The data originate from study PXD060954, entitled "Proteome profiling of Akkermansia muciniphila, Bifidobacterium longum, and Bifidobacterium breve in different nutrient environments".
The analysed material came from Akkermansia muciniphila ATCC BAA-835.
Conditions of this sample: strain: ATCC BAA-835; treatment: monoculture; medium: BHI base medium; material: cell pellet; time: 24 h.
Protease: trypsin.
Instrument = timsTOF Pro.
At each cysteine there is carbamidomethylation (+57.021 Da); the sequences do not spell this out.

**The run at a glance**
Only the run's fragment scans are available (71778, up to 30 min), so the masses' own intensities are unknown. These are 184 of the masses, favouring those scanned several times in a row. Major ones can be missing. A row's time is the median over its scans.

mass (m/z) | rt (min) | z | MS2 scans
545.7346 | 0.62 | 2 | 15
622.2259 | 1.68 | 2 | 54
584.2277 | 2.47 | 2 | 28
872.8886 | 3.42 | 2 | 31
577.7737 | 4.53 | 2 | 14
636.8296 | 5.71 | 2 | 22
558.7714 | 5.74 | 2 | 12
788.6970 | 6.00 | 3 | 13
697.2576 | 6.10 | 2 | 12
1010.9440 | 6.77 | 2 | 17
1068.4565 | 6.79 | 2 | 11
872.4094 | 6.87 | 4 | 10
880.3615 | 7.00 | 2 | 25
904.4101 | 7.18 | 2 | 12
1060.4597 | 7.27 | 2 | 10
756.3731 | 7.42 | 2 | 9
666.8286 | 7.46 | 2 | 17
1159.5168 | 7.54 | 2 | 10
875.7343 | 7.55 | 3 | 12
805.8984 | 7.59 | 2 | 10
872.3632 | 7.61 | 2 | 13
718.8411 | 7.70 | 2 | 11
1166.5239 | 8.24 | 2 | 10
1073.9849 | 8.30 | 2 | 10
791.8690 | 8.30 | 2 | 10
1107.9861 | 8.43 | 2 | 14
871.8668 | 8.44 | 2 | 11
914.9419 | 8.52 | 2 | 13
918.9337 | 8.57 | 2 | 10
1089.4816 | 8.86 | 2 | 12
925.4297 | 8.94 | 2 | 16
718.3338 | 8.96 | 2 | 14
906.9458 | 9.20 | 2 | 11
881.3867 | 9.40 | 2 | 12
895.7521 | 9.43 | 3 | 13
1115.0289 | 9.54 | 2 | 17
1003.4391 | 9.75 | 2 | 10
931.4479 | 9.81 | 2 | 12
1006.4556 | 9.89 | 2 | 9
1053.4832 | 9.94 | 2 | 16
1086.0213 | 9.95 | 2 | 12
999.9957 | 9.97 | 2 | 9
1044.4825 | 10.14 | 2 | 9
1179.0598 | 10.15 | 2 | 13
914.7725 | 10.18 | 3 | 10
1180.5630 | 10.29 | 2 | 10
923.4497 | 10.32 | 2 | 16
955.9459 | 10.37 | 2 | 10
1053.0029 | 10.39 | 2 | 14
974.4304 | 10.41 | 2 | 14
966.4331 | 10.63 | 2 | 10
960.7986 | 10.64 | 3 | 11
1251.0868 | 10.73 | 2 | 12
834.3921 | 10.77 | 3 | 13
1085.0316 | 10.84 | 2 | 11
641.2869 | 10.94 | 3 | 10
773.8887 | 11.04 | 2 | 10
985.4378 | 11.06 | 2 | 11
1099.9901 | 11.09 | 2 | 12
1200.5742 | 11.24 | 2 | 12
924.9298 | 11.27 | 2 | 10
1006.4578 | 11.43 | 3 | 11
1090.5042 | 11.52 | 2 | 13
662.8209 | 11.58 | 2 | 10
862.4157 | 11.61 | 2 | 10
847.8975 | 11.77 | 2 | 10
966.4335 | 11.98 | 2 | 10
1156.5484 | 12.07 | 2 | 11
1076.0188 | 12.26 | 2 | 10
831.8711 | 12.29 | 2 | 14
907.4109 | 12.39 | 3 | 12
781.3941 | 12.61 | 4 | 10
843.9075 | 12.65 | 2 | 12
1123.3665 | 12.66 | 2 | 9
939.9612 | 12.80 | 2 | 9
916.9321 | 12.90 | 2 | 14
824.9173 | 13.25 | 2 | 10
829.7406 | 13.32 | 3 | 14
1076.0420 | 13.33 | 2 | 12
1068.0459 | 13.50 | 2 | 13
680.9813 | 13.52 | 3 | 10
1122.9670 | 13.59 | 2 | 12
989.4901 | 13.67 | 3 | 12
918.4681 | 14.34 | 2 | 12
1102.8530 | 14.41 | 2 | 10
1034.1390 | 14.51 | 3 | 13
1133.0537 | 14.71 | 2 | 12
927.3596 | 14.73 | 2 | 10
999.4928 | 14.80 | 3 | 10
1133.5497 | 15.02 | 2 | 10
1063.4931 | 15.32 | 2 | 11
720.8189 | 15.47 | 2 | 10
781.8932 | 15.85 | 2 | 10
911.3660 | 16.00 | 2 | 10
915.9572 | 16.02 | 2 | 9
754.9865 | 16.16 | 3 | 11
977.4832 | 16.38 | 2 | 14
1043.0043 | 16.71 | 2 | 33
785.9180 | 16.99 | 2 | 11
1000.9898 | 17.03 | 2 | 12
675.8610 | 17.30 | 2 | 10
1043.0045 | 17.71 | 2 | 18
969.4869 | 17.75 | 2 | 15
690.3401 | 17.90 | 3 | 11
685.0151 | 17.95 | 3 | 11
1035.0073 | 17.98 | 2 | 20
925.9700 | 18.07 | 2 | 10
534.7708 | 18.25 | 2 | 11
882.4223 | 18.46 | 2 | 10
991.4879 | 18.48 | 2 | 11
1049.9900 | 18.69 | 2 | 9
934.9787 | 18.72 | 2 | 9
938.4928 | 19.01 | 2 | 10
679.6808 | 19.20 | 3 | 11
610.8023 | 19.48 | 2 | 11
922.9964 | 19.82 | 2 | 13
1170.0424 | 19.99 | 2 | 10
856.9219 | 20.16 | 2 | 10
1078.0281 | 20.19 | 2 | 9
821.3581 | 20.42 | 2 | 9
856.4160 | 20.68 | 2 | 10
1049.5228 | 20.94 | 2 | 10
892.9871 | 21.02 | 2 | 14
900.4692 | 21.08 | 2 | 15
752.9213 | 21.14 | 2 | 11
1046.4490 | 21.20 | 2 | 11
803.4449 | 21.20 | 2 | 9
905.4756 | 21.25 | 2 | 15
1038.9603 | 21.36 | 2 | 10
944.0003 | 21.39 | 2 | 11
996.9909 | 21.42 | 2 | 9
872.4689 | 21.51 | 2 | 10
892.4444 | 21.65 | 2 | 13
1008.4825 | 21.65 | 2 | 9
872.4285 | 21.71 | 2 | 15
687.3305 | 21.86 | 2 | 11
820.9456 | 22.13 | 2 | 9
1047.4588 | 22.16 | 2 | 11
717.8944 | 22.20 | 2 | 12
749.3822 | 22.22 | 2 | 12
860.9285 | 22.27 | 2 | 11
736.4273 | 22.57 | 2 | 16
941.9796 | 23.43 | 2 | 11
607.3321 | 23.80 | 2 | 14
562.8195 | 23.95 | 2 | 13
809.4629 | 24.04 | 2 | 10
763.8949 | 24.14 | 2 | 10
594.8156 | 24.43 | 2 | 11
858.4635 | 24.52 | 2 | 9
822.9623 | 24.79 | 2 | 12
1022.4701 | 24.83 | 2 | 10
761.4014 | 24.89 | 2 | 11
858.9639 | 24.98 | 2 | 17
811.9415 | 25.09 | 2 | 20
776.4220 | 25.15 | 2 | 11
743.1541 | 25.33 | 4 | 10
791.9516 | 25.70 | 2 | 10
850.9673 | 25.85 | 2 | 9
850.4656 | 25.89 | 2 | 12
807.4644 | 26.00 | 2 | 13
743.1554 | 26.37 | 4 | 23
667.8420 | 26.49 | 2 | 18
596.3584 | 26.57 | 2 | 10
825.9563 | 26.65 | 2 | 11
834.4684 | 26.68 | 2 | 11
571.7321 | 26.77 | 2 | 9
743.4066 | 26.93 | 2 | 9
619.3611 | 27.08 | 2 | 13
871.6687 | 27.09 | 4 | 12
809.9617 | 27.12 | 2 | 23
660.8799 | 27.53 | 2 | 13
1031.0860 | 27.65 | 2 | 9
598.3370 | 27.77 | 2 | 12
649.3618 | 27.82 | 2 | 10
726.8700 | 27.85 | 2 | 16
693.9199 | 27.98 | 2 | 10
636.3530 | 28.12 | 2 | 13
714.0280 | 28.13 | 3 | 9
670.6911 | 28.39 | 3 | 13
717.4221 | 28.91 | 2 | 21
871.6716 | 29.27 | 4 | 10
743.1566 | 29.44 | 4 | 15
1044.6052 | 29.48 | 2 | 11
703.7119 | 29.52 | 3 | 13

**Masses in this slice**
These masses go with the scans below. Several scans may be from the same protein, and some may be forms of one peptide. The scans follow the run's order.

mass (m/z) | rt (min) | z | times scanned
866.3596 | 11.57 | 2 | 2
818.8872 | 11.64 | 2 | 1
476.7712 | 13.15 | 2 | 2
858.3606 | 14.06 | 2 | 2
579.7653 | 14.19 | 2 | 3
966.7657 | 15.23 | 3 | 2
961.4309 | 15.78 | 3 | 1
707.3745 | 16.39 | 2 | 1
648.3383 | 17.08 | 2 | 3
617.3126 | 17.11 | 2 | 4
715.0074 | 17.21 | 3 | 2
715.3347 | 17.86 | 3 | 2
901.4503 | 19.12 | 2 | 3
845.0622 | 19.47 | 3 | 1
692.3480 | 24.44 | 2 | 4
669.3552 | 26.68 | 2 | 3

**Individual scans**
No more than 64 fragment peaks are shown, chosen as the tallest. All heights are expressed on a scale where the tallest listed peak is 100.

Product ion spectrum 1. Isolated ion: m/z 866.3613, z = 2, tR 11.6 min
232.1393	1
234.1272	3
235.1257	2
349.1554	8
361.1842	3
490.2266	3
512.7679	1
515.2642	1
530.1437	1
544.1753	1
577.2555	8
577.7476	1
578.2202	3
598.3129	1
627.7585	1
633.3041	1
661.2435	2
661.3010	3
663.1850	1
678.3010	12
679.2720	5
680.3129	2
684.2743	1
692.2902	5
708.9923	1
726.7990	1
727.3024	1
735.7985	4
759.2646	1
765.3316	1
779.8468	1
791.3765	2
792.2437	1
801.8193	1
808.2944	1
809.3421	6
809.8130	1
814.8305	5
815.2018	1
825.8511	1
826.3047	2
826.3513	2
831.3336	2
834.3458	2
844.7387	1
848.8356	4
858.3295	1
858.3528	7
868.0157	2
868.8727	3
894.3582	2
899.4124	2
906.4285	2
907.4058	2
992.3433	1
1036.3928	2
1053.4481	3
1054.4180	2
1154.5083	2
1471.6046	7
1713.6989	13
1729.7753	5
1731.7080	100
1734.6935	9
Peak annotations:
y(2): 232.1393
y(3): 361.1842
y(4): 490.2266
y(5): 577.2555
y(6): 678.3010
y(7): 791.3765
y(8): 906.4285
y(9): 1053.4481
y(10): 1154.5083
y(10)++: 577.7476
y(12)++: 692.2902
y(13)++: 735.7985
y(14)++: 809.3421
b(3): 349.1554
b(5): 578.2202
b(6): 679.2720
b(7): 826.3047
b(9): 1054.4180
y(13)-H2O++: 726.7990
y(13)-NH3++: 727.3024
b(7)-H2O: 808.2944
b(9)-H2O: 1036.3928
a(2): 234.1272
precursor: 1731.7080
Suggested sequence: NFSNDTM[+15.9949]DITSEEGR [near certain, 99%]

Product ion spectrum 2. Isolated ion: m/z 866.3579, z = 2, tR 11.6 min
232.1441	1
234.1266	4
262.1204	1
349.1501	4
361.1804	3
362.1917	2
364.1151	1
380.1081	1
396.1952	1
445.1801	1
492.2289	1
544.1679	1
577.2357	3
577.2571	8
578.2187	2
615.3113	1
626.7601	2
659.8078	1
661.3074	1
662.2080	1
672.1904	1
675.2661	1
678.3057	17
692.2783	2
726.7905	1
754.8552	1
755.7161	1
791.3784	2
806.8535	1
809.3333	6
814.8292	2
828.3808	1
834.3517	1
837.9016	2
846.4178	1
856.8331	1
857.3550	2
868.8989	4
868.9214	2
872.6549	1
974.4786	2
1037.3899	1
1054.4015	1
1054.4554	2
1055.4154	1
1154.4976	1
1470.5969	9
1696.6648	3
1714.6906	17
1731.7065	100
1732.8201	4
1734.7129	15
The same precursor as scan 1 and at about the same time. Recurring here: that scan's y(2), y(3), y(5), y(6), y(7), y(10), y(12)++ and y(14)++.
Peak annotations:
y(2): 232.1441
y(3): 361.1804
y(5): 577.2571
y(6): 678.3057
y(7): 791.3784
y(7)++: 396.1952
y(10): 1154.4976
y(12)++: 692.2783
y(13): 1470.5969
y(14)++: 809.3333
b(2): 262.1204
b(3): 349.1501
b(5): 578.2187
b(9): 1054.4015
y(11)-NH3++: 626.7601
y(13)-H2O++: 726.7905
b(4)-H2O: 445.1801
b(9)-NH3: 1037.3899
a(2): 234.1266
precursor-H2O++: 857.3550
precursor: 1731.7065
int(DTM[+15.9949]): 364.1151
Suggested sequence: NFSNDTM[+15.9949]DITSEEGR [near certain, 99%]

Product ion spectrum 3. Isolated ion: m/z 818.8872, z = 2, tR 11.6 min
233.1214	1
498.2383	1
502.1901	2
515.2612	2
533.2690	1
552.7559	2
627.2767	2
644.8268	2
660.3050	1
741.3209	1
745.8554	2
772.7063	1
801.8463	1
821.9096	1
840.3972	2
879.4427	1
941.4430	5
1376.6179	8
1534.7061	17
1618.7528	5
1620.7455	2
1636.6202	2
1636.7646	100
Peak annotations:
y(4): 498.2383
y(5): 627.2767
y(6): 741.3209
y(7): 840.3972
y(8): 941.4430
y(9)++: 552.7559
y(11)++: 660.3050
y(12): 1376.6179
b(5): 533.2690
b(5)-H2O: 515.2612
precursor: 1636.7646
Suggested sequence: FIGSQYTVNEHGER [near certain, 99%]

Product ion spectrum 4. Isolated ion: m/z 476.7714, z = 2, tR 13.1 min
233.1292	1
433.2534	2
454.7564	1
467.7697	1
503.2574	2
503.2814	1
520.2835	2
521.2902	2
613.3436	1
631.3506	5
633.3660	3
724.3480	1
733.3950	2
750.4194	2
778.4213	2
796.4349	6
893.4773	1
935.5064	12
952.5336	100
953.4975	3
Peak annotations:
y(4): 520.2835
y(5): 633.3660
y(6): 796.4349
b(3): 433.2534
b(5): 631.3506
b(6): 778.4213
y(4)-NH3: 503.2574
b(5)-H2O: 613.3436
a(6): 750.4194
precursor-H2O++: 467.7697
precursor: 952.5336
Suggested sequence: RYLPTFR [near certain, 99%]

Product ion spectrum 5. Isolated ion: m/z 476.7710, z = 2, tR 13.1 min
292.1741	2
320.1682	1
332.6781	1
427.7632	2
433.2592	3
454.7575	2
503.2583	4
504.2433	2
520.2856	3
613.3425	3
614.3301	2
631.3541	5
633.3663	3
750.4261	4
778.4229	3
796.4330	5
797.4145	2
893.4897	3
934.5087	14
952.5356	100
The same precursor as scan 4 and at about the same time. Recurring here: scan 4's b(3), b(5), b(6), y(4), y(5) and y(6).
Peak annotations:
y(4): 520.2856
y(5): 633.3663
y(6): 796.4330
b(2): 320.1682
b(3): 433.2592
b(5): 631.3541
b(6): 778.4229
y(4)-NH3: 503.2583
b(5)-H2O: 613.3425
b(5)-NH3: 614.3301
a(2): 292.1741
a(6): 750.4261
precursor: 952.5356
Suggested sequence: RYLPTFR [near certain, 99%]

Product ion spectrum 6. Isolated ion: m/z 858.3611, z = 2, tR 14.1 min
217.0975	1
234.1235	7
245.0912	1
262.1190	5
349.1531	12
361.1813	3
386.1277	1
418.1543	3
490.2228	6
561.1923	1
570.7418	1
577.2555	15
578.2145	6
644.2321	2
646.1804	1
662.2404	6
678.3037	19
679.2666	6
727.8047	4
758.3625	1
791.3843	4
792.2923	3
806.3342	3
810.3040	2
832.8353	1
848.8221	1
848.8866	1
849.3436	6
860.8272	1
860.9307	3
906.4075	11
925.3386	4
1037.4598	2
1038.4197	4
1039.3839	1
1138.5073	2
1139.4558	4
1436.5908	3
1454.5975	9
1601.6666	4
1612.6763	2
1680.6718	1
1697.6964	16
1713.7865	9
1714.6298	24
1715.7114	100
Relative to scan 2, this peptide measures about 15.99 Da lighter. Recurring here: that scan's b(2), b(3), b(5), y(3), y(5), y(6) and y(7). Moved by the same mass: that scan's b(9) to 1038.4197, y(10) to 1138.5073, y(13) to 1454.5975.
Peak annotations:
y(3): 361.1813
y(4): 490.2228
y(5): 577.2555
y(6): 678.3037
y(7): 791.3843
y(8): 906.4075
y(9): 1037.4598
y(10): 1138.5073
y(13): 1454.5975
y(13)++: 727.8047
y(14): 1601.6666
b(2): 262.1190
b(3): 349.1531
b(5): 578.2145
b(6): 679.2666
b(7): 810.3040
b(8): 925.3386
b(9): 1038.4197
b(10): 1139.4558
y(13)-H2O: 1436.5908
b(2)-NH3: 245.0912
b(5)-NH3: 561.1923
b(6)-NH3: 662.2404
b(7)-H2O: 792.2923
a(2): 234.1235
precursor-H2O++: 849.3436
precursor: 1715.7114
int(SNDT): 418.1543
Suggested sequence: NFSNDTMDITSEEGR [near certain, 99%]

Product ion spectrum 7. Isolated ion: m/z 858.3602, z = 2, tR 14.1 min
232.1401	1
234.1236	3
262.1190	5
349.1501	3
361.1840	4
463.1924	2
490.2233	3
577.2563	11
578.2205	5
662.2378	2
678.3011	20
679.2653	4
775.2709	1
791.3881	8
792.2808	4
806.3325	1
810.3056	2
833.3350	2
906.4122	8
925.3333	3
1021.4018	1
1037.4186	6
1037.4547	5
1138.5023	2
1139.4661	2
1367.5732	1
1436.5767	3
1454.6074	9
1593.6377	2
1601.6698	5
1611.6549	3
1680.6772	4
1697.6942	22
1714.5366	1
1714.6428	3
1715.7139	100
The same precursor as scan 6 and at about the same time. The peaks in common include scan 6's y(5), y(6), y(7), y(8), y(9), y(10), y(13) and y(14).
Peak annotations:
y(2): 232.1401
y(3): 361.1840
y(4): 490.2233
y(5): 577.2563
y(6): 678.3011
y(7): 791.3881
y(8): 906.4122
y(9): 1037.4547
y(10): 1138.5023
y(12): 1367.5732
y(13): 1454.6074
y(14): 1601.6698
b(2): 262.1190
b(3): 349.1501
b(4): 463.1924
b(5): 578.2205
b(6): 679.2653
b(7): 810.3056
b(8): 925.3333
b(10): 1139.4661
b(6)-NH3: 662.2378
a(2): 234.1236
precursor: 1715.7139
Suggested sequence: NFSNDTMDITSEEGR [near certain, 99%]

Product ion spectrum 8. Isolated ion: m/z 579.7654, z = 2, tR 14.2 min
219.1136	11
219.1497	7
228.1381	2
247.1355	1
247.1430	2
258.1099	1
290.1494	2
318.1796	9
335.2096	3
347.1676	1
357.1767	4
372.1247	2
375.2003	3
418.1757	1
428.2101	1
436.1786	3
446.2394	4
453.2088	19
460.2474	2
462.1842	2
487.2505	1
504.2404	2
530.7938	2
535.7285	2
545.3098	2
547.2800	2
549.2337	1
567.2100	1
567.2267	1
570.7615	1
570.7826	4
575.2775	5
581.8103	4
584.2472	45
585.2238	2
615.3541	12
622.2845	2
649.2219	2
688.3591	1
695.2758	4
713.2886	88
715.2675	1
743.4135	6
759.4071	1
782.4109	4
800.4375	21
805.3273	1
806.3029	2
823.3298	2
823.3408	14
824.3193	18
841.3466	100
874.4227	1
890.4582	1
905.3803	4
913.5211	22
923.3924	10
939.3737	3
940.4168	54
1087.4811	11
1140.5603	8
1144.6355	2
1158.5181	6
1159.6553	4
Peak annotations:
y(3): 453.2088
y(4): 584.2472
y(5): 713.2886
y(6): 841.3466
y(7): 940.4168
y(8): 1087.4811
b(2): 219.1136
b(3): 318.1796
b(4): 446.2394
b(5): 575.2775
y(3)-NH3: 436.1786
y(4)-NH3: 567.2267
y(5)-H2O: 695.2758
y(6)-H2O: 823.3408
y(6)-NH3: 824.3193
y(7)-NH3: 923.3924
y(8)-NH3++: 535.7285
precursor-H2O++: 570.7615
precursor: 1158.5181
int(VQE): 357.1767
int(FVQ): 375.2003
int(FVQE): 504.2404
Suggested sequence: AFVQEMYDR [near certain, 99%]
Another precursor seems to contribute: VFIGQGQAIAR, 2+, precursor 580.33. Ions: b(2) 247.1430, b(5) 545.3098, y(6) 615.3541, y(7) 743.4135, y(8) 800.4375, y(9) 913.5211

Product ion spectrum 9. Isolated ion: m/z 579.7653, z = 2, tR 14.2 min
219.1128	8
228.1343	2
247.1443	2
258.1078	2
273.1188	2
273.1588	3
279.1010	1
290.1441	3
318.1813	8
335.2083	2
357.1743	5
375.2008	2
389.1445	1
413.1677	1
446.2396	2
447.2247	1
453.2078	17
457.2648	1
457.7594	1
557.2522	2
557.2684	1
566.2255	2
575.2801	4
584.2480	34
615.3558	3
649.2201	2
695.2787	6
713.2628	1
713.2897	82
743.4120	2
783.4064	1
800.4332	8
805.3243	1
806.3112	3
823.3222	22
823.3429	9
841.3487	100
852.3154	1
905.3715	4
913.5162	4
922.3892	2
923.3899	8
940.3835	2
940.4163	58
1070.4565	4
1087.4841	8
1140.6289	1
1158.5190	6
Same precursor as scan 8 and at about the same time. The peaks in common include that scan's b(4), b(5), y(3), y(4), y(5), y(6), y(7) and y(8).
Peak annotations:
y(2): 290.1441
y(3): 453.2078
y(4): 584.2480
y(5): 713.2897
y(6): 841.3487
y(7): 940.4163
y(8): 1087.4841
b(2): 219.1128
b(3): 318.1813
b(4): 446.2396
b(5): 575.2801
y(2)-NH3: 273.1188
y(5)-H2O: 695.2787
y(6)-H2O: 823.3429
y(7)-NH3: 923.3899
y(8)-NH3: 1070.4565
b(5)-H2O: 557.2684
precursor: 1158.5190
int(VQ): 228.1343
int(QE): 258.1078
int(VQE): 357.1743
int(FVQ): 375.2008
int(QEM): 389.1445
Suggested sequence: AFVQEMYDR [near certain, 99%]
Another precursor seems to contribute: VFIGQGQAIAR, 2+, precursor 580.33. Ions: b(2) 247.1443, y(6) 615.3558, y(7) 743.4120, y(8) 800.4332, y(9) 913.5162

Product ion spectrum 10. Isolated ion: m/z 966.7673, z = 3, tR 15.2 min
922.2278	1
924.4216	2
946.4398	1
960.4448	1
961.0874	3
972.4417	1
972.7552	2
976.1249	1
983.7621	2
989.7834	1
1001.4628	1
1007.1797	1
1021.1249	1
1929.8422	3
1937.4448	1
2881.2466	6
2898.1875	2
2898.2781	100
Peak annotations:
b(16): 1929.8422
precursor-NH3+++: 961.0874
precursor: 2898.2781
Suggested sequence: M[+15.9949]QEYQEETGNLYNLEATPAEGTTHR [toss-up, 60%]; else other [toss-up, 40%]

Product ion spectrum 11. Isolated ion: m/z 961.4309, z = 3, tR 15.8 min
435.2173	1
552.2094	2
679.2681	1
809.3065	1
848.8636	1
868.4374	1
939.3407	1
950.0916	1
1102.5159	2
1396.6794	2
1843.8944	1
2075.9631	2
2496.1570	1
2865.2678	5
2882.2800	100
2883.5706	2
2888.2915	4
Peak annotations:
y(8): 868.4374
y(13): 1396.6794
y(17): 1843.8944
b(4): 552.2094
b(6): 809.3065
precursor: 2882.2800
Suggested sequence: MQEYQEETGNLYNLEATPAEGTTHR [toss-up, 60%]; else other [toss-up, 40%]

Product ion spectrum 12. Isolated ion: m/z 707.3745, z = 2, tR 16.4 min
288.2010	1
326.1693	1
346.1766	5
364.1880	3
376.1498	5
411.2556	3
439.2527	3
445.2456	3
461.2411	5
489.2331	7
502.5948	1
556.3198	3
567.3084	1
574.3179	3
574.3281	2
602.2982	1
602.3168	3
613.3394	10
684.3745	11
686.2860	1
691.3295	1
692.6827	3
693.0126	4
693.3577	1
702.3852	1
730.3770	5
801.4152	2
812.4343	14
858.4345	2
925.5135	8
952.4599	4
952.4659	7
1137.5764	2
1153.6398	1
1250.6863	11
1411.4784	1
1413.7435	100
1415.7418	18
Peak annotations:
y(5): 556.3198
y(6): 613.3394
y(7): 684.3745
y(8): 812.4343
y(9): 925.5135
y(11): 1153.6398
y(12): 1250.6863
b(3): 376.1498
b(4): 489.2331
b(5): 602.3168
b(6): 730.3770
b(7): 801.4152
b(8): 858.4345
a(4): 461.2411
a(6): 702.3852
precursor: 1413.7435
int(PDI): 326.1693
int(PDII): 439.2527
Suggested sequence: YPDIIQAGPVGQR [toss-up, 50%]; else YPDILQAGPVGQR [toss-up, 50%]

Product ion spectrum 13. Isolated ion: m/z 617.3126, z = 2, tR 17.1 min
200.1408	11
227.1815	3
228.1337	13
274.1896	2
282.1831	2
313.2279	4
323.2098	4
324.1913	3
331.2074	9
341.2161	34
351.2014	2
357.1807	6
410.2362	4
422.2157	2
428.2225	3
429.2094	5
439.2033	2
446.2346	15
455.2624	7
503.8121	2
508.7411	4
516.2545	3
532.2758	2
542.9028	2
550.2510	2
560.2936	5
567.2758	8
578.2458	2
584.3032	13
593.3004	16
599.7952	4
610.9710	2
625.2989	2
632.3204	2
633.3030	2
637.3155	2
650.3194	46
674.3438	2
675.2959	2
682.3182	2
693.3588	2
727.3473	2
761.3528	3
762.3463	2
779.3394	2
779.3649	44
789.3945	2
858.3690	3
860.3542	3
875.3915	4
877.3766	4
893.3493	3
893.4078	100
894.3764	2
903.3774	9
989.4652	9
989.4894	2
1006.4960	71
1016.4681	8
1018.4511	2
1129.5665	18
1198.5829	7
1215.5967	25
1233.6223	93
Peak annotations:
y(2): 274.1896
y(3): 331.2074
y(4): 446.2346
y(5): 593.3004
y(6): 650.3194
y(7): 779.3649
y(8): 893.4078
y(9): 1006.4960
y(10)++: 560.2936
b(2): 228.1337
b(3): 341.2161
b(4): 455.2624
b(5): 584.3032
y(4)-H2O: 428.2225
y(4)-NH3: 429.2094
y(6)-NH3: 633.3030
y(7)-H2O: 761.3528
y(7)-NH3: 762.3463
y(8)-H2O: 875.3915
y(9)-NH3: 989.4652
b(3)-H2O: 323.2098
b(3)-NH3: 324.1913
b(5)-NH3: 567.2758
a(2): 200.1408
a(3): 313.2279
precursor: 1233.6223
Suggested sequence: NLLNEGFN[+0.9840]GVR [near certain, 99%]

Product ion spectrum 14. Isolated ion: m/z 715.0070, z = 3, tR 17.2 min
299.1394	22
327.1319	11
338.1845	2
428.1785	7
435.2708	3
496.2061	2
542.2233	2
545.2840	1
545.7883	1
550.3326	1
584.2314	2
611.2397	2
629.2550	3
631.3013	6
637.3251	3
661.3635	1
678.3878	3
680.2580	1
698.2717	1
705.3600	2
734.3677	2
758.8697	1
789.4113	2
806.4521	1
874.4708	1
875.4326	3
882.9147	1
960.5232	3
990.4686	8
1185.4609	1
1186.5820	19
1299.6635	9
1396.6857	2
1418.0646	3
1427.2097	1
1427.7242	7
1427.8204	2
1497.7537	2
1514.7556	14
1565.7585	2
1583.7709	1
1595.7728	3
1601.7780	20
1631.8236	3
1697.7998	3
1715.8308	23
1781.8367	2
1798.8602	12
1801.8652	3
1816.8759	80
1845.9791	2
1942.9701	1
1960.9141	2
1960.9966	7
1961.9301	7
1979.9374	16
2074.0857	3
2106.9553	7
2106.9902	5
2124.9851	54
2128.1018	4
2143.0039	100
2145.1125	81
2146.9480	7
Peak annotations:
y(3): 435.2708
y(5): 637.3251
y(7): 875.4326
y(8): 990.4686
y(10): 1186.5820
y(11): 1299.6635
y(12): 1427.7242
y(13): 1514.7556
y(14): 1601.7780
y(15): 1715.8308
y(16): 1816.8759
y(17): 1979.9374
b(2): 327.1319
b(3): 428.1785
b(4): 542.2233
b(5): 629.2550
y(12)-H2O++: 705.3600
y(14)-H2O: 1583.7709
y(16)-H2O: 1798.8602
y(17)-H2O: 1961.9301
b(5)-H2O: 611.2397
b(6)-H2O: 698.2717
a(2): 299.1394
precursor: 2143.0039
Suggested sequence: YYTNSSQLPVDHTSDLFR [near certain, 99%]

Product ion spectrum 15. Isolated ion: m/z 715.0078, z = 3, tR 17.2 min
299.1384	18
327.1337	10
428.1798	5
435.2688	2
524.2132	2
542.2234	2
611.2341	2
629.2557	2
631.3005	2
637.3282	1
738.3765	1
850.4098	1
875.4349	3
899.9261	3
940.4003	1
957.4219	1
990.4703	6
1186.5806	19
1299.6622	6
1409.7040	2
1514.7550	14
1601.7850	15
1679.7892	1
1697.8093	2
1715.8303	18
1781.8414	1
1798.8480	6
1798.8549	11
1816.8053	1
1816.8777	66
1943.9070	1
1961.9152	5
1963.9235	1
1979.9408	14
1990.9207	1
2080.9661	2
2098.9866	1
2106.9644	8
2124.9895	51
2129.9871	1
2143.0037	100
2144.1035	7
The same precursor as scan 14 and at about the same time. The peaks in common include scan 14's y(8), y(10), y(11), y(13), y(14), y(15), y(16) and y(17).
Peak annotations:
y(3): 435.2688
y(5): 637.3282
y(6): 738.3765
y(7): 875.4349
y(8): 990.4703
y(10): 1186.5806
y(11): 1299.6622
y(13): 1514.7550
y(14): 1601.7850
y(15): 1715.8303
y(16): 1816.8777
y(17): 1979.9408
b(2): 327.1337
b(3): 428.1798
b(4): 542.2234
b(5): 629.2557
b(8): 957.4219
y(12)-H2O: 1409.7040
y(15)-H2O: 1697.8093
y(16)-H2O: 1798.8549
y(17)-H2O: 1961.9152
b(4)-H2O: 524.2132
b(8)-NH3: 940.4003
a(2): 299.1384
precursor: 2143.0037
Suggested sequence: YYTNSSQLPVDHTSDLFR [near certain, 99%]

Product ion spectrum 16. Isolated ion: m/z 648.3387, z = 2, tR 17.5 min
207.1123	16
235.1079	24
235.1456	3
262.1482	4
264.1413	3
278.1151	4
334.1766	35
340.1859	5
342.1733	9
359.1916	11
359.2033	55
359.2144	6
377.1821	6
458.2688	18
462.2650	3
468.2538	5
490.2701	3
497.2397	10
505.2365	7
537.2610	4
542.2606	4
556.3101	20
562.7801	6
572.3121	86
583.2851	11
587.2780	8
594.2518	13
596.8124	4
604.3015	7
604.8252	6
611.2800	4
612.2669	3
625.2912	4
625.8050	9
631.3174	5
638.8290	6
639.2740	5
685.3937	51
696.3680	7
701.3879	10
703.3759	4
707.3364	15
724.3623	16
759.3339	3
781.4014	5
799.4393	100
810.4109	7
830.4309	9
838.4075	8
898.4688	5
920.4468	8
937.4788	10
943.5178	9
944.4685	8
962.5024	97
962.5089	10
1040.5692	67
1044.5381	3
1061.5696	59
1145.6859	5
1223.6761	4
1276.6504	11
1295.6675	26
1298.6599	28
Peak annotations:
y(2): 262.1482
y(3): 359.2033
y(4): 458.2688
y(5): 572.3121
y(6): 685.3937
y(7): 799.4393
y(8): 962.5024
y(9): 1061.5696
y(10)++: 604.8252
b(2): 235.1079
b(3): 334.1766
b(4): 497.2397
b(5): 611.2800
b(6): 724.3623
b(7): 838.4075
b(8): 937.4788
y(3)-NH3: 342.1733
y(9)-NH3: 1044.5381
b(5)-NH3: 594.2518
b(6)-NH3: 707.3364
b(8)-NH3: 920.4468
a(2): 207.1123
a(5): 583.2851
a(6): 696.3680
a(7): 810.4109
precursor: 1295.6675
int(YN): 278.1151
int(VYN): 377.1821
int(YNLN): 505.2365
Suggested sequence: SFVYNLNVPSR [near certain, 99%]
Another precursor seems to contribute: ALAPLEEQGVLR, 2+, precursor 648.37. Ions: y(6) 701.3879, y(7) 830.4309, y(8) 943.5178, y(9) 1040.5692

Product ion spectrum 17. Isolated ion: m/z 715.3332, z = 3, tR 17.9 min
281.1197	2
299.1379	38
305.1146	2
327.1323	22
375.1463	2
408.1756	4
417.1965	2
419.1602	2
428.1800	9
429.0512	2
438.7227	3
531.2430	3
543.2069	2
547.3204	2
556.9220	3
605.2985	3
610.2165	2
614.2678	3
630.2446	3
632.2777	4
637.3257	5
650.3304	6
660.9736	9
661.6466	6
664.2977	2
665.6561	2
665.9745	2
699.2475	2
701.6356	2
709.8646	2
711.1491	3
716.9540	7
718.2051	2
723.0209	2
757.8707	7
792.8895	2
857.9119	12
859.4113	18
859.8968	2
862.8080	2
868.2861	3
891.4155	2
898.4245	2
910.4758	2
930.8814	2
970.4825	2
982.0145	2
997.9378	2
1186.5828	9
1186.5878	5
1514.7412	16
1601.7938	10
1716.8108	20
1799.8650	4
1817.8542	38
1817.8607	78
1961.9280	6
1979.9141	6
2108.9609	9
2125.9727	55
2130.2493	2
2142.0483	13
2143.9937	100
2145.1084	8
Compared with scan 15, the neutral mass is about 0.98 Da heavier. Shared peaks include scan 15's b(2), b(3), y(5), y(10), y(13) and y(14). Moved by the same mass: scan 15's b(4) to 543.2069, b(5) to 630.2446, y(15) to 1716.8108, y(16) to 1817.8607.
Peak annotations:
y(5): 637.3257
y(10): 1186.5828
y(11)++: 650.3304
y(13): 1514.7412
y(13)++: 757.8707
y(14): 1601.7938
y(15): 1716.8108
y(16): 1817.8607
b(2): 327.1323
b(3): 428.1800
b(4): 543.2069
b(5): 630.2446
y(14)-NH3++: 792.8895
y(16)-H2O: 1799.8650
a(2): 299.1379
precursor: 2143.9937
int(TSDL): 417.1965
Suggested sequence: YYTN[+0.9840]SSQLPVDHTSDLFR [likely, 75%]; else other [long shot, 25%]

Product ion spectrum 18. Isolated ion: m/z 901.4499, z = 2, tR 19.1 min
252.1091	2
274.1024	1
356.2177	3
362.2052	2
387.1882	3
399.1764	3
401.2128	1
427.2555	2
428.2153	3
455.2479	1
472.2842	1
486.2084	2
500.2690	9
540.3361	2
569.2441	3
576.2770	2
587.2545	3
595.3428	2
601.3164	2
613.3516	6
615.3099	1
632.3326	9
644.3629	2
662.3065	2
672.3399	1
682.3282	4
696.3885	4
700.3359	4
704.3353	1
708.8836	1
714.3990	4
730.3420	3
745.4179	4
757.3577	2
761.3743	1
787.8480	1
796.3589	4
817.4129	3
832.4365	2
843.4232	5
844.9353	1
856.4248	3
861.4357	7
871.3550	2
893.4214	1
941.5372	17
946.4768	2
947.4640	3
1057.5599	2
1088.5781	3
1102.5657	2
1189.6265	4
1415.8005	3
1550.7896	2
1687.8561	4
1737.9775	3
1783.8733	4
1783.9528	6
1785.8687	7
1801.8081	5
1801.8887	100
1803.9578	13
Peak annotations:
y(5): 644.3629
y(7): 832.4365
y(8): 946.4768
y(10): 1102.5657
y(14): 1550.7896
y(15): 1687.8561
b(2): 252.1091
b(3): 399.1764
b(4): 486.2084
b(5): 587.2545
b(6): 700.3359
b(7): 757.3577
b(8): 856.4248
b(5)-H2O: 569.2441
b(6)-H2O: 682.3282
a(6): 672.3399
precursor: 1801.8887
Suggested sequence: NHFSTIGVNGMNELLR [very likely, 90%]
Another precursor seems to contribute: IDSALLTM[+15.9949]PVIGNVQSK, 2+, precursor 901.49. Ions: y(3) 362.2052, b(4) 387.1882, b(5) 500.2690, b(6) 613.3516, y(6) 632.3326, b(7) 714.3990, y(7) 745.4179, b(8) 861.4357, y(9) 941.5372, b(10) 1057.5599, y(10) 1088.5781, y(11) 1189.6265

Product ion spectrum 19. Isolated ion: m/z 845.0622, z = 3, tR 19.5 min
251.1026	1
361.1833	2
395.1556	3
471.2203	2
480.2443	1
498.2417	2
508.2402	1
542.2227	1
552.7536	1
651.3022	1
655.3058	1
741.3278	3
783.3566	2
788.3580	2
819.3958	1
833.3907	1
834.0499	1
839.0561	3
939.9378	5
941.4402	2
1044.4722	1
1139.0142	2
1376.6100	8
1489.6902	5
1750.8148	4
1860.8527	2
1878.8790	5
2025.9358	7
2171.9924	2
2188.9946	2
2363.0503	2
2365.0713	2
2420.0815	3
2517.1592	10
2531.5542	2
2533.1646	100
Compared with scan 3, the neutral mass is about 896.40 Da heavier. Recurring here: that scan's y(4), y(6), y(8), y(9)++ and y(12).
Peak annotations:
y(3): 361.1833
y(4): 498.2417
y(6): 741.3278
y(8): 941.4402
y(8)++: 471.2203
y(9)++: 552.7536
y(12): 1376.6100
y(13): 1489.6902
y(15): 1750.8148
y(16): 1878.8790
y(16)++: 939.9378
y(17): 2025.9358
y(18): 2188.9946
y(20): 2363.0503
y(20)+++: 788.3580
y(21): 2420.0815
b(5): 508.2402
b(6): 655.3058
b(7): 783.3566
b(9): 1044.4722
y(11)-H2O++: 651.3022
y(16)-H2O: 1860.8527
y(18)-NH3: 2171.9924
a(5): 480.2443
precursor-H2O+++: 839.0561
precursor: 2533.1646
int(GSSY): 395.1556
Suggested sequence: IGSSYFQNFIGSQYTVNEHGER [near certain, 99%]

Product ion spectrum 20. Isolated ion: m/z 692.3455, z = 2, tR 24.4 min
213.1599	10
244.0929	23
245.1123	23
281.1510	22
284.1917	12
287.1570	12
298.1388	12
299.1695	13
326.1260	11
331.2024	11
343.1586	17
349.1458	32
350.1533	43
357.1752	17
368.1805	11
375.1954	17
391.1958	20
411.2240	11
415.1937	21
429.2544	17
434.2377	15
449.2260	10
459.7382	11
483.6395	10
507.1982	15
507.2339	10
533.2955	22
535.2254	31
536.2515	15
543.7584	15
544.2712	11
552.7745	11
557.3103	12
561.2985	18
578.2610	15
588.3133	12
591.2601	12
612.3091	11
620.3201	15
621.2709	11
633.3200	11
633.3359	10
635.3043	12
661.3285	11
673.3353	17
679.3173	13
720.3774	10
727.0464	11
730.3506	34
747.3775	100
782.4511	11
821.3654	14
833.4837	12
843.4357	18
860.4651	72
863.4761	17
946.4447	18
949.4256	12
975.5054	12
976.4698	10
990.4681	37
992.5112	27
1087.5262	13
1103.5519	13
Peak annotations:
y(2): 281.1510
b(2): 213.1599
b(3): 284.1917
b(5): 561.2985
b(6): 747.3775
b(7): 860.4651
b(8): 975.5054
b(9): 1103.5519
y(3)-H2O: 391.1958
b(5)-NH3: 544.2712
b(6)-NH3: 730.3506
b(7)-NH3: 843.4357
int(IAN): 299.1695
int(DQV): 343.1586
int(LDQ): 357.1752
int(ANYW): 535.2254
int(YWLD): 578.2610
Suggested sequence: VIANYWLDQVY [near certain, 99%]

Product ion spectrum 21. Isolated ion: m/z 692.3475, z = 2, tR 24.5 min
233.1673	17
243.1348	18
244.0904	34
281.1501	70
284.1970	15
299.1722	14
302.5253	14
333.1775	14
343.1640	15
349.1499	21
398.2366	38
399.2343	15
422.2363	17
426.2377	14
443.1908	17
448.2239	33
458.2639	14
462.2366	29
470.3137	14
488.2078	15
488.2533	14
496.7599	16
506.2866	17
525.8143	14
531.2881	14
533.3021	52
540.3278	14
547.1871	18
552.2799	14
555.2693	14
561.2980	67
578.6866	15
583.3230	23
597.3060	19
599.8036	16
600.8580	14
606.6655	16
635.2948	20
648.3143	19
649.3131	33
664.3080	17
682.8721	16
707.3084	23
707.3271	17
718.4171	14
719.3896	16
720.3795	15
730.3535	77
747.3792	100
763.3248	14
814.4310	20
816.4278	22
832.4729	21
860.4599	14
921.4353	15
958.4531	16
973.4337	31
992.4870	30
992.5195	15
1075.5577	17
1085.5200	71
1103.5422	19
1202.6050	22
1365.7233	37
Same precursor as scan 20 and at about the same time. Recurring here: that scan's b(3), b(5), b(6), b(7), b(9) and y(2).
Peak annotations:
y(2): 281.1501
b(3): 284.1970
b(4): 398.2366
b(5): 561.2980
b(6): 747.3792
b(7): 860.4599
b(9): 1103.5422
b(10): 1202.6050
b(6)-NH3: 730.3535
b(8)-NH3: 958.4531
b(9)-H2O: 1085.5200
a(5): 533.3021
int(ANY): 349.1499
Suggested sequence: VIANYWLDQVY [near certain, 99%]

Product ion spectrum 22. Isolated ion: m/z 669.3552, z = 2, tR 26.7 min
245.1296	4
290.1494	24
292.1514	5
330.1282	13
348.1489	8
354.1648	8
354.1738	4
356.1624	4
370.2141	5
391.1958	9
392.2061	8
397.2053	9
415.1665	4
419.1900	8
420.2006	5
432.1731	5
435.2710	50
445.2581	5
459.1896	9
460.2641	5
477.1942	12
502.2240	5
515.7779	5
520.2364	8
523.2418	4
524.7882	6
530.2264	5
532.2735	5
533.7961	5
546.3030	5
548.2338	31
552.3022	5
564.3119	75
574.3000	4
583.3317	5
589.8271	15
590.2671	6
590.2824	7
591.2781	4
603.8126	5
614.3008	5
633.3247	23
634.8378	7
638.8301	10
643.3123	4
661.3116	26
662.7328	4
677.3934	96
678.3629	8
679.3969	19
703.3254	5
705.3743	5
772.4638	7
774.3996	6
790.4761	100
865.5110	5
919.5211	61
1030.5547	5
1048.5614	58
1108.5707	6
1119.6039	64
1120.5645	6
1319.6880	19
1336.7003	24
Peak annotations:
y(3): 435.2710
y(4): 564.3119
y(5): 677.3934
y(6): 790.4761
y(7): 919.5211
y(7)++: 460.2641
y(8): 1048.5614
y(8)++: 524.7882
y(9): 1119.6039
b(3): 290.1494
b(4): 419.1900
b(5): 548.2338
b(6): 661.3116
b(7): 774.3996
y(4)-H2O: 546.3030
y(6)-H2O: 772.4638
y(8)-H2O: 1030.5547
y(8)-H2O++: 515.7779
b(5)-H2O: 530.2264
b(6)-H2O: 643.3123
a(4): 391.1958
a(5): 520.2364
a(6): 633.3247
int(AEE): 330.1282
int(FAEE): 477.1942
Suggested sequence: AFAEEILEFIR [near certain, 99%]

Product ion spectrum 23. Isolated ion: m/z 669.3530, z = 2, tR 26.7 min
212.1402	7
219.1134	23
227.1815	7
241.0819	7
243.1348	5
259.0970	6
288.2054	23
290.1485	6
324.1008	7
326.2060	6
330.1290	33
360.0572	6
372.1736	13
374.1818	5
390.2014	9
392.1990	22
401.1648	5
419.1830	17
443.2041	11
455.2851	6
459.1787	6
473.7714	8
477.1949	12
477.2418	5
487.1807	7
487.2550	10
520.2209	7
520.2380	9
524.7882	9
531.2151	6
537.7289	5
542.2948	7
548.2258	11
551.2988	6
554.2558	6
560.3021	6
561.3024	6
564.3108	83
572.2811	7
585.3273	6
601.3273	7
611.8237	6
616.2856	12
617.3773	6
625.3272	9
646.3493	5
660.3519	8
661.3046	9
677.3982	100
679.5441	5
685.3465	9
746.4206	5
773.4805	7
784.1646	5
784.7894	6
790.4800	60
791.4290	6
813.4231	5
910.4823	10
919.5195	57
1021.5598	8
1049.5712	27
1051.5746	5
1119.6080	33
Same precursor as scan 22 and at about the same time. The peaks in common include scan 22's b(3), b(5), y(4), y(5), y(6), y(7), y(8)++ and y(9).
Peak annotations:
y(2): 288.2054
y(4): 564.3108
y(5): 677.3982
y(6): 790.4800
y(7): 919.5195
y(8)++: 524.7882
y(9): 1119.6080
y(9)++: 560.3021
b(2): 219.1134
b(3): 290.1485
b(5): 548.2258
y(9)-H2O++: 551.2988
y(10)-NH3++: 625.3272
a(5): 520.2380
precursor-H2O++: 660.3519
int(EI): 243.1348
int(AEE): 330.1290
int(EEI): 372.1736
int(LEF): 390.2014
int(FAEE): 477.1949
Suggested sequence: AFAEEILEFIR [very likely, 90%]

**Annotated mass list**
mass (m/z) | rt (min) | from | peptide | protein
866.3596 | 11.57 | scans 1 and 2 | NFSNDTM[+15.9949]DITSEEGR | Anaerobic ribonucleoside-triphosphate reductase (B2UQG0)
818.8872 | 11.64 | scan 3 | FIGSQYTVNEHGER | Anaerobic ribonucleoside-triphosphate reductase (B2UQG0)
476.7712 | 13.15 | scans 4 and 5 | RYLPTFR | Anaerobic ribonucleoside-triphosphate reductase (B2UQG0)
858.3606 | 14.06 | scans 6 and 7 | NFSNDTMDITSEEGR | Anaerobic ribonucleoside-triphosphate reductase (B2UQG0)
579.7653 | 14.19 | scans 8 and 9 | AFVQEMYDR | Anaerobic ribonucleoside-triphosphate reductase (B2UQG0)
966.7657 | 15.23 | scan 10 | M[+15.9949]QEYQEETGNLYNLEATPAEGTTHR (uncertain) | Anaerobic ribonucleoside-triphosphate reductase (B2UQG0), if the peptide is right
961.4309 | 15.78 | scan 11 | MQEYQEETGNLYNLEATPAEGTTHR (uncertain) | Anaerobic ribonucleoside-triphosphate reductase (B2UQG0), if the peptide is right
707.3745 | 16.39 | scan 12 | YPDIIQAGPVGQR (I or L uncertain) | Anaerobic ribonucleoside-triphosphate reductase (B2UQG0)
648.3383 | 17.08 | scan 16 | SFVYNLNVPSR | Anaerobic ribonucleoside-triphosphate reductase (B2UQG0)
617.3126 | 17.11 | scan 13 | NLLNEGFN[+0.9840]GVR | Anaerobic ribonucleoside-triphosphate reductase (B2UQG0)
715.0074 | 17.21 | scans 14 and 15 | YYTNSSQLPVDHTSDLFR | Anaerobic ribonucleoside-triphosphate reductase (B2UQG0)
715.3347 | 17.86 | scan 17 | YYTN[+0.9840]SSQLPVDHTSDLFR (uncertain) | Anaerobic ribonucleoside-triphosphate reductase (B2UQG0), if the peptide is right
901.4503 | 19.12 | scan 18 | NHFSTIGVNGMNELLR | Anaerobic ribonucleoside-triphosphate reductase (B2UQG0)
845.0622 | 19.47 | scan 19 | IGSSYFQNFIGSQYTVNEHGER | Anaerobic ribonucleoside-triphosphate reductase (B2UQG0)
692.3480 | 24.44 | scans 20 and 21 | VIANYWLDQVY | Anaerobic ribonucleoside-triphosphate reductase (B2UQG0)
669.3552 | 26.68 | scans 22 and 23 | AFAEEILEFIR | Anaerobic ribonucleoside-triphosphate reductase (B2UQG0)

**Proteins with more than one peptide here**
- Scans 1, 2, 3, 4, 5, 6, 7, 8, 9, 12, 13, 14, 15, 16, 18, 19, 20, 21, 22 and 23: 12 peptides of Anaerobic ribonucleoside-triphosphate reductase (Amuc_0862, B2UQG0). These scans cover residues 140-150, 182-192, 254-264, 379-400, 484-492, 500-548 and 584-614 of its 698 residues. Scans 10, 11 and 17 may belong here too.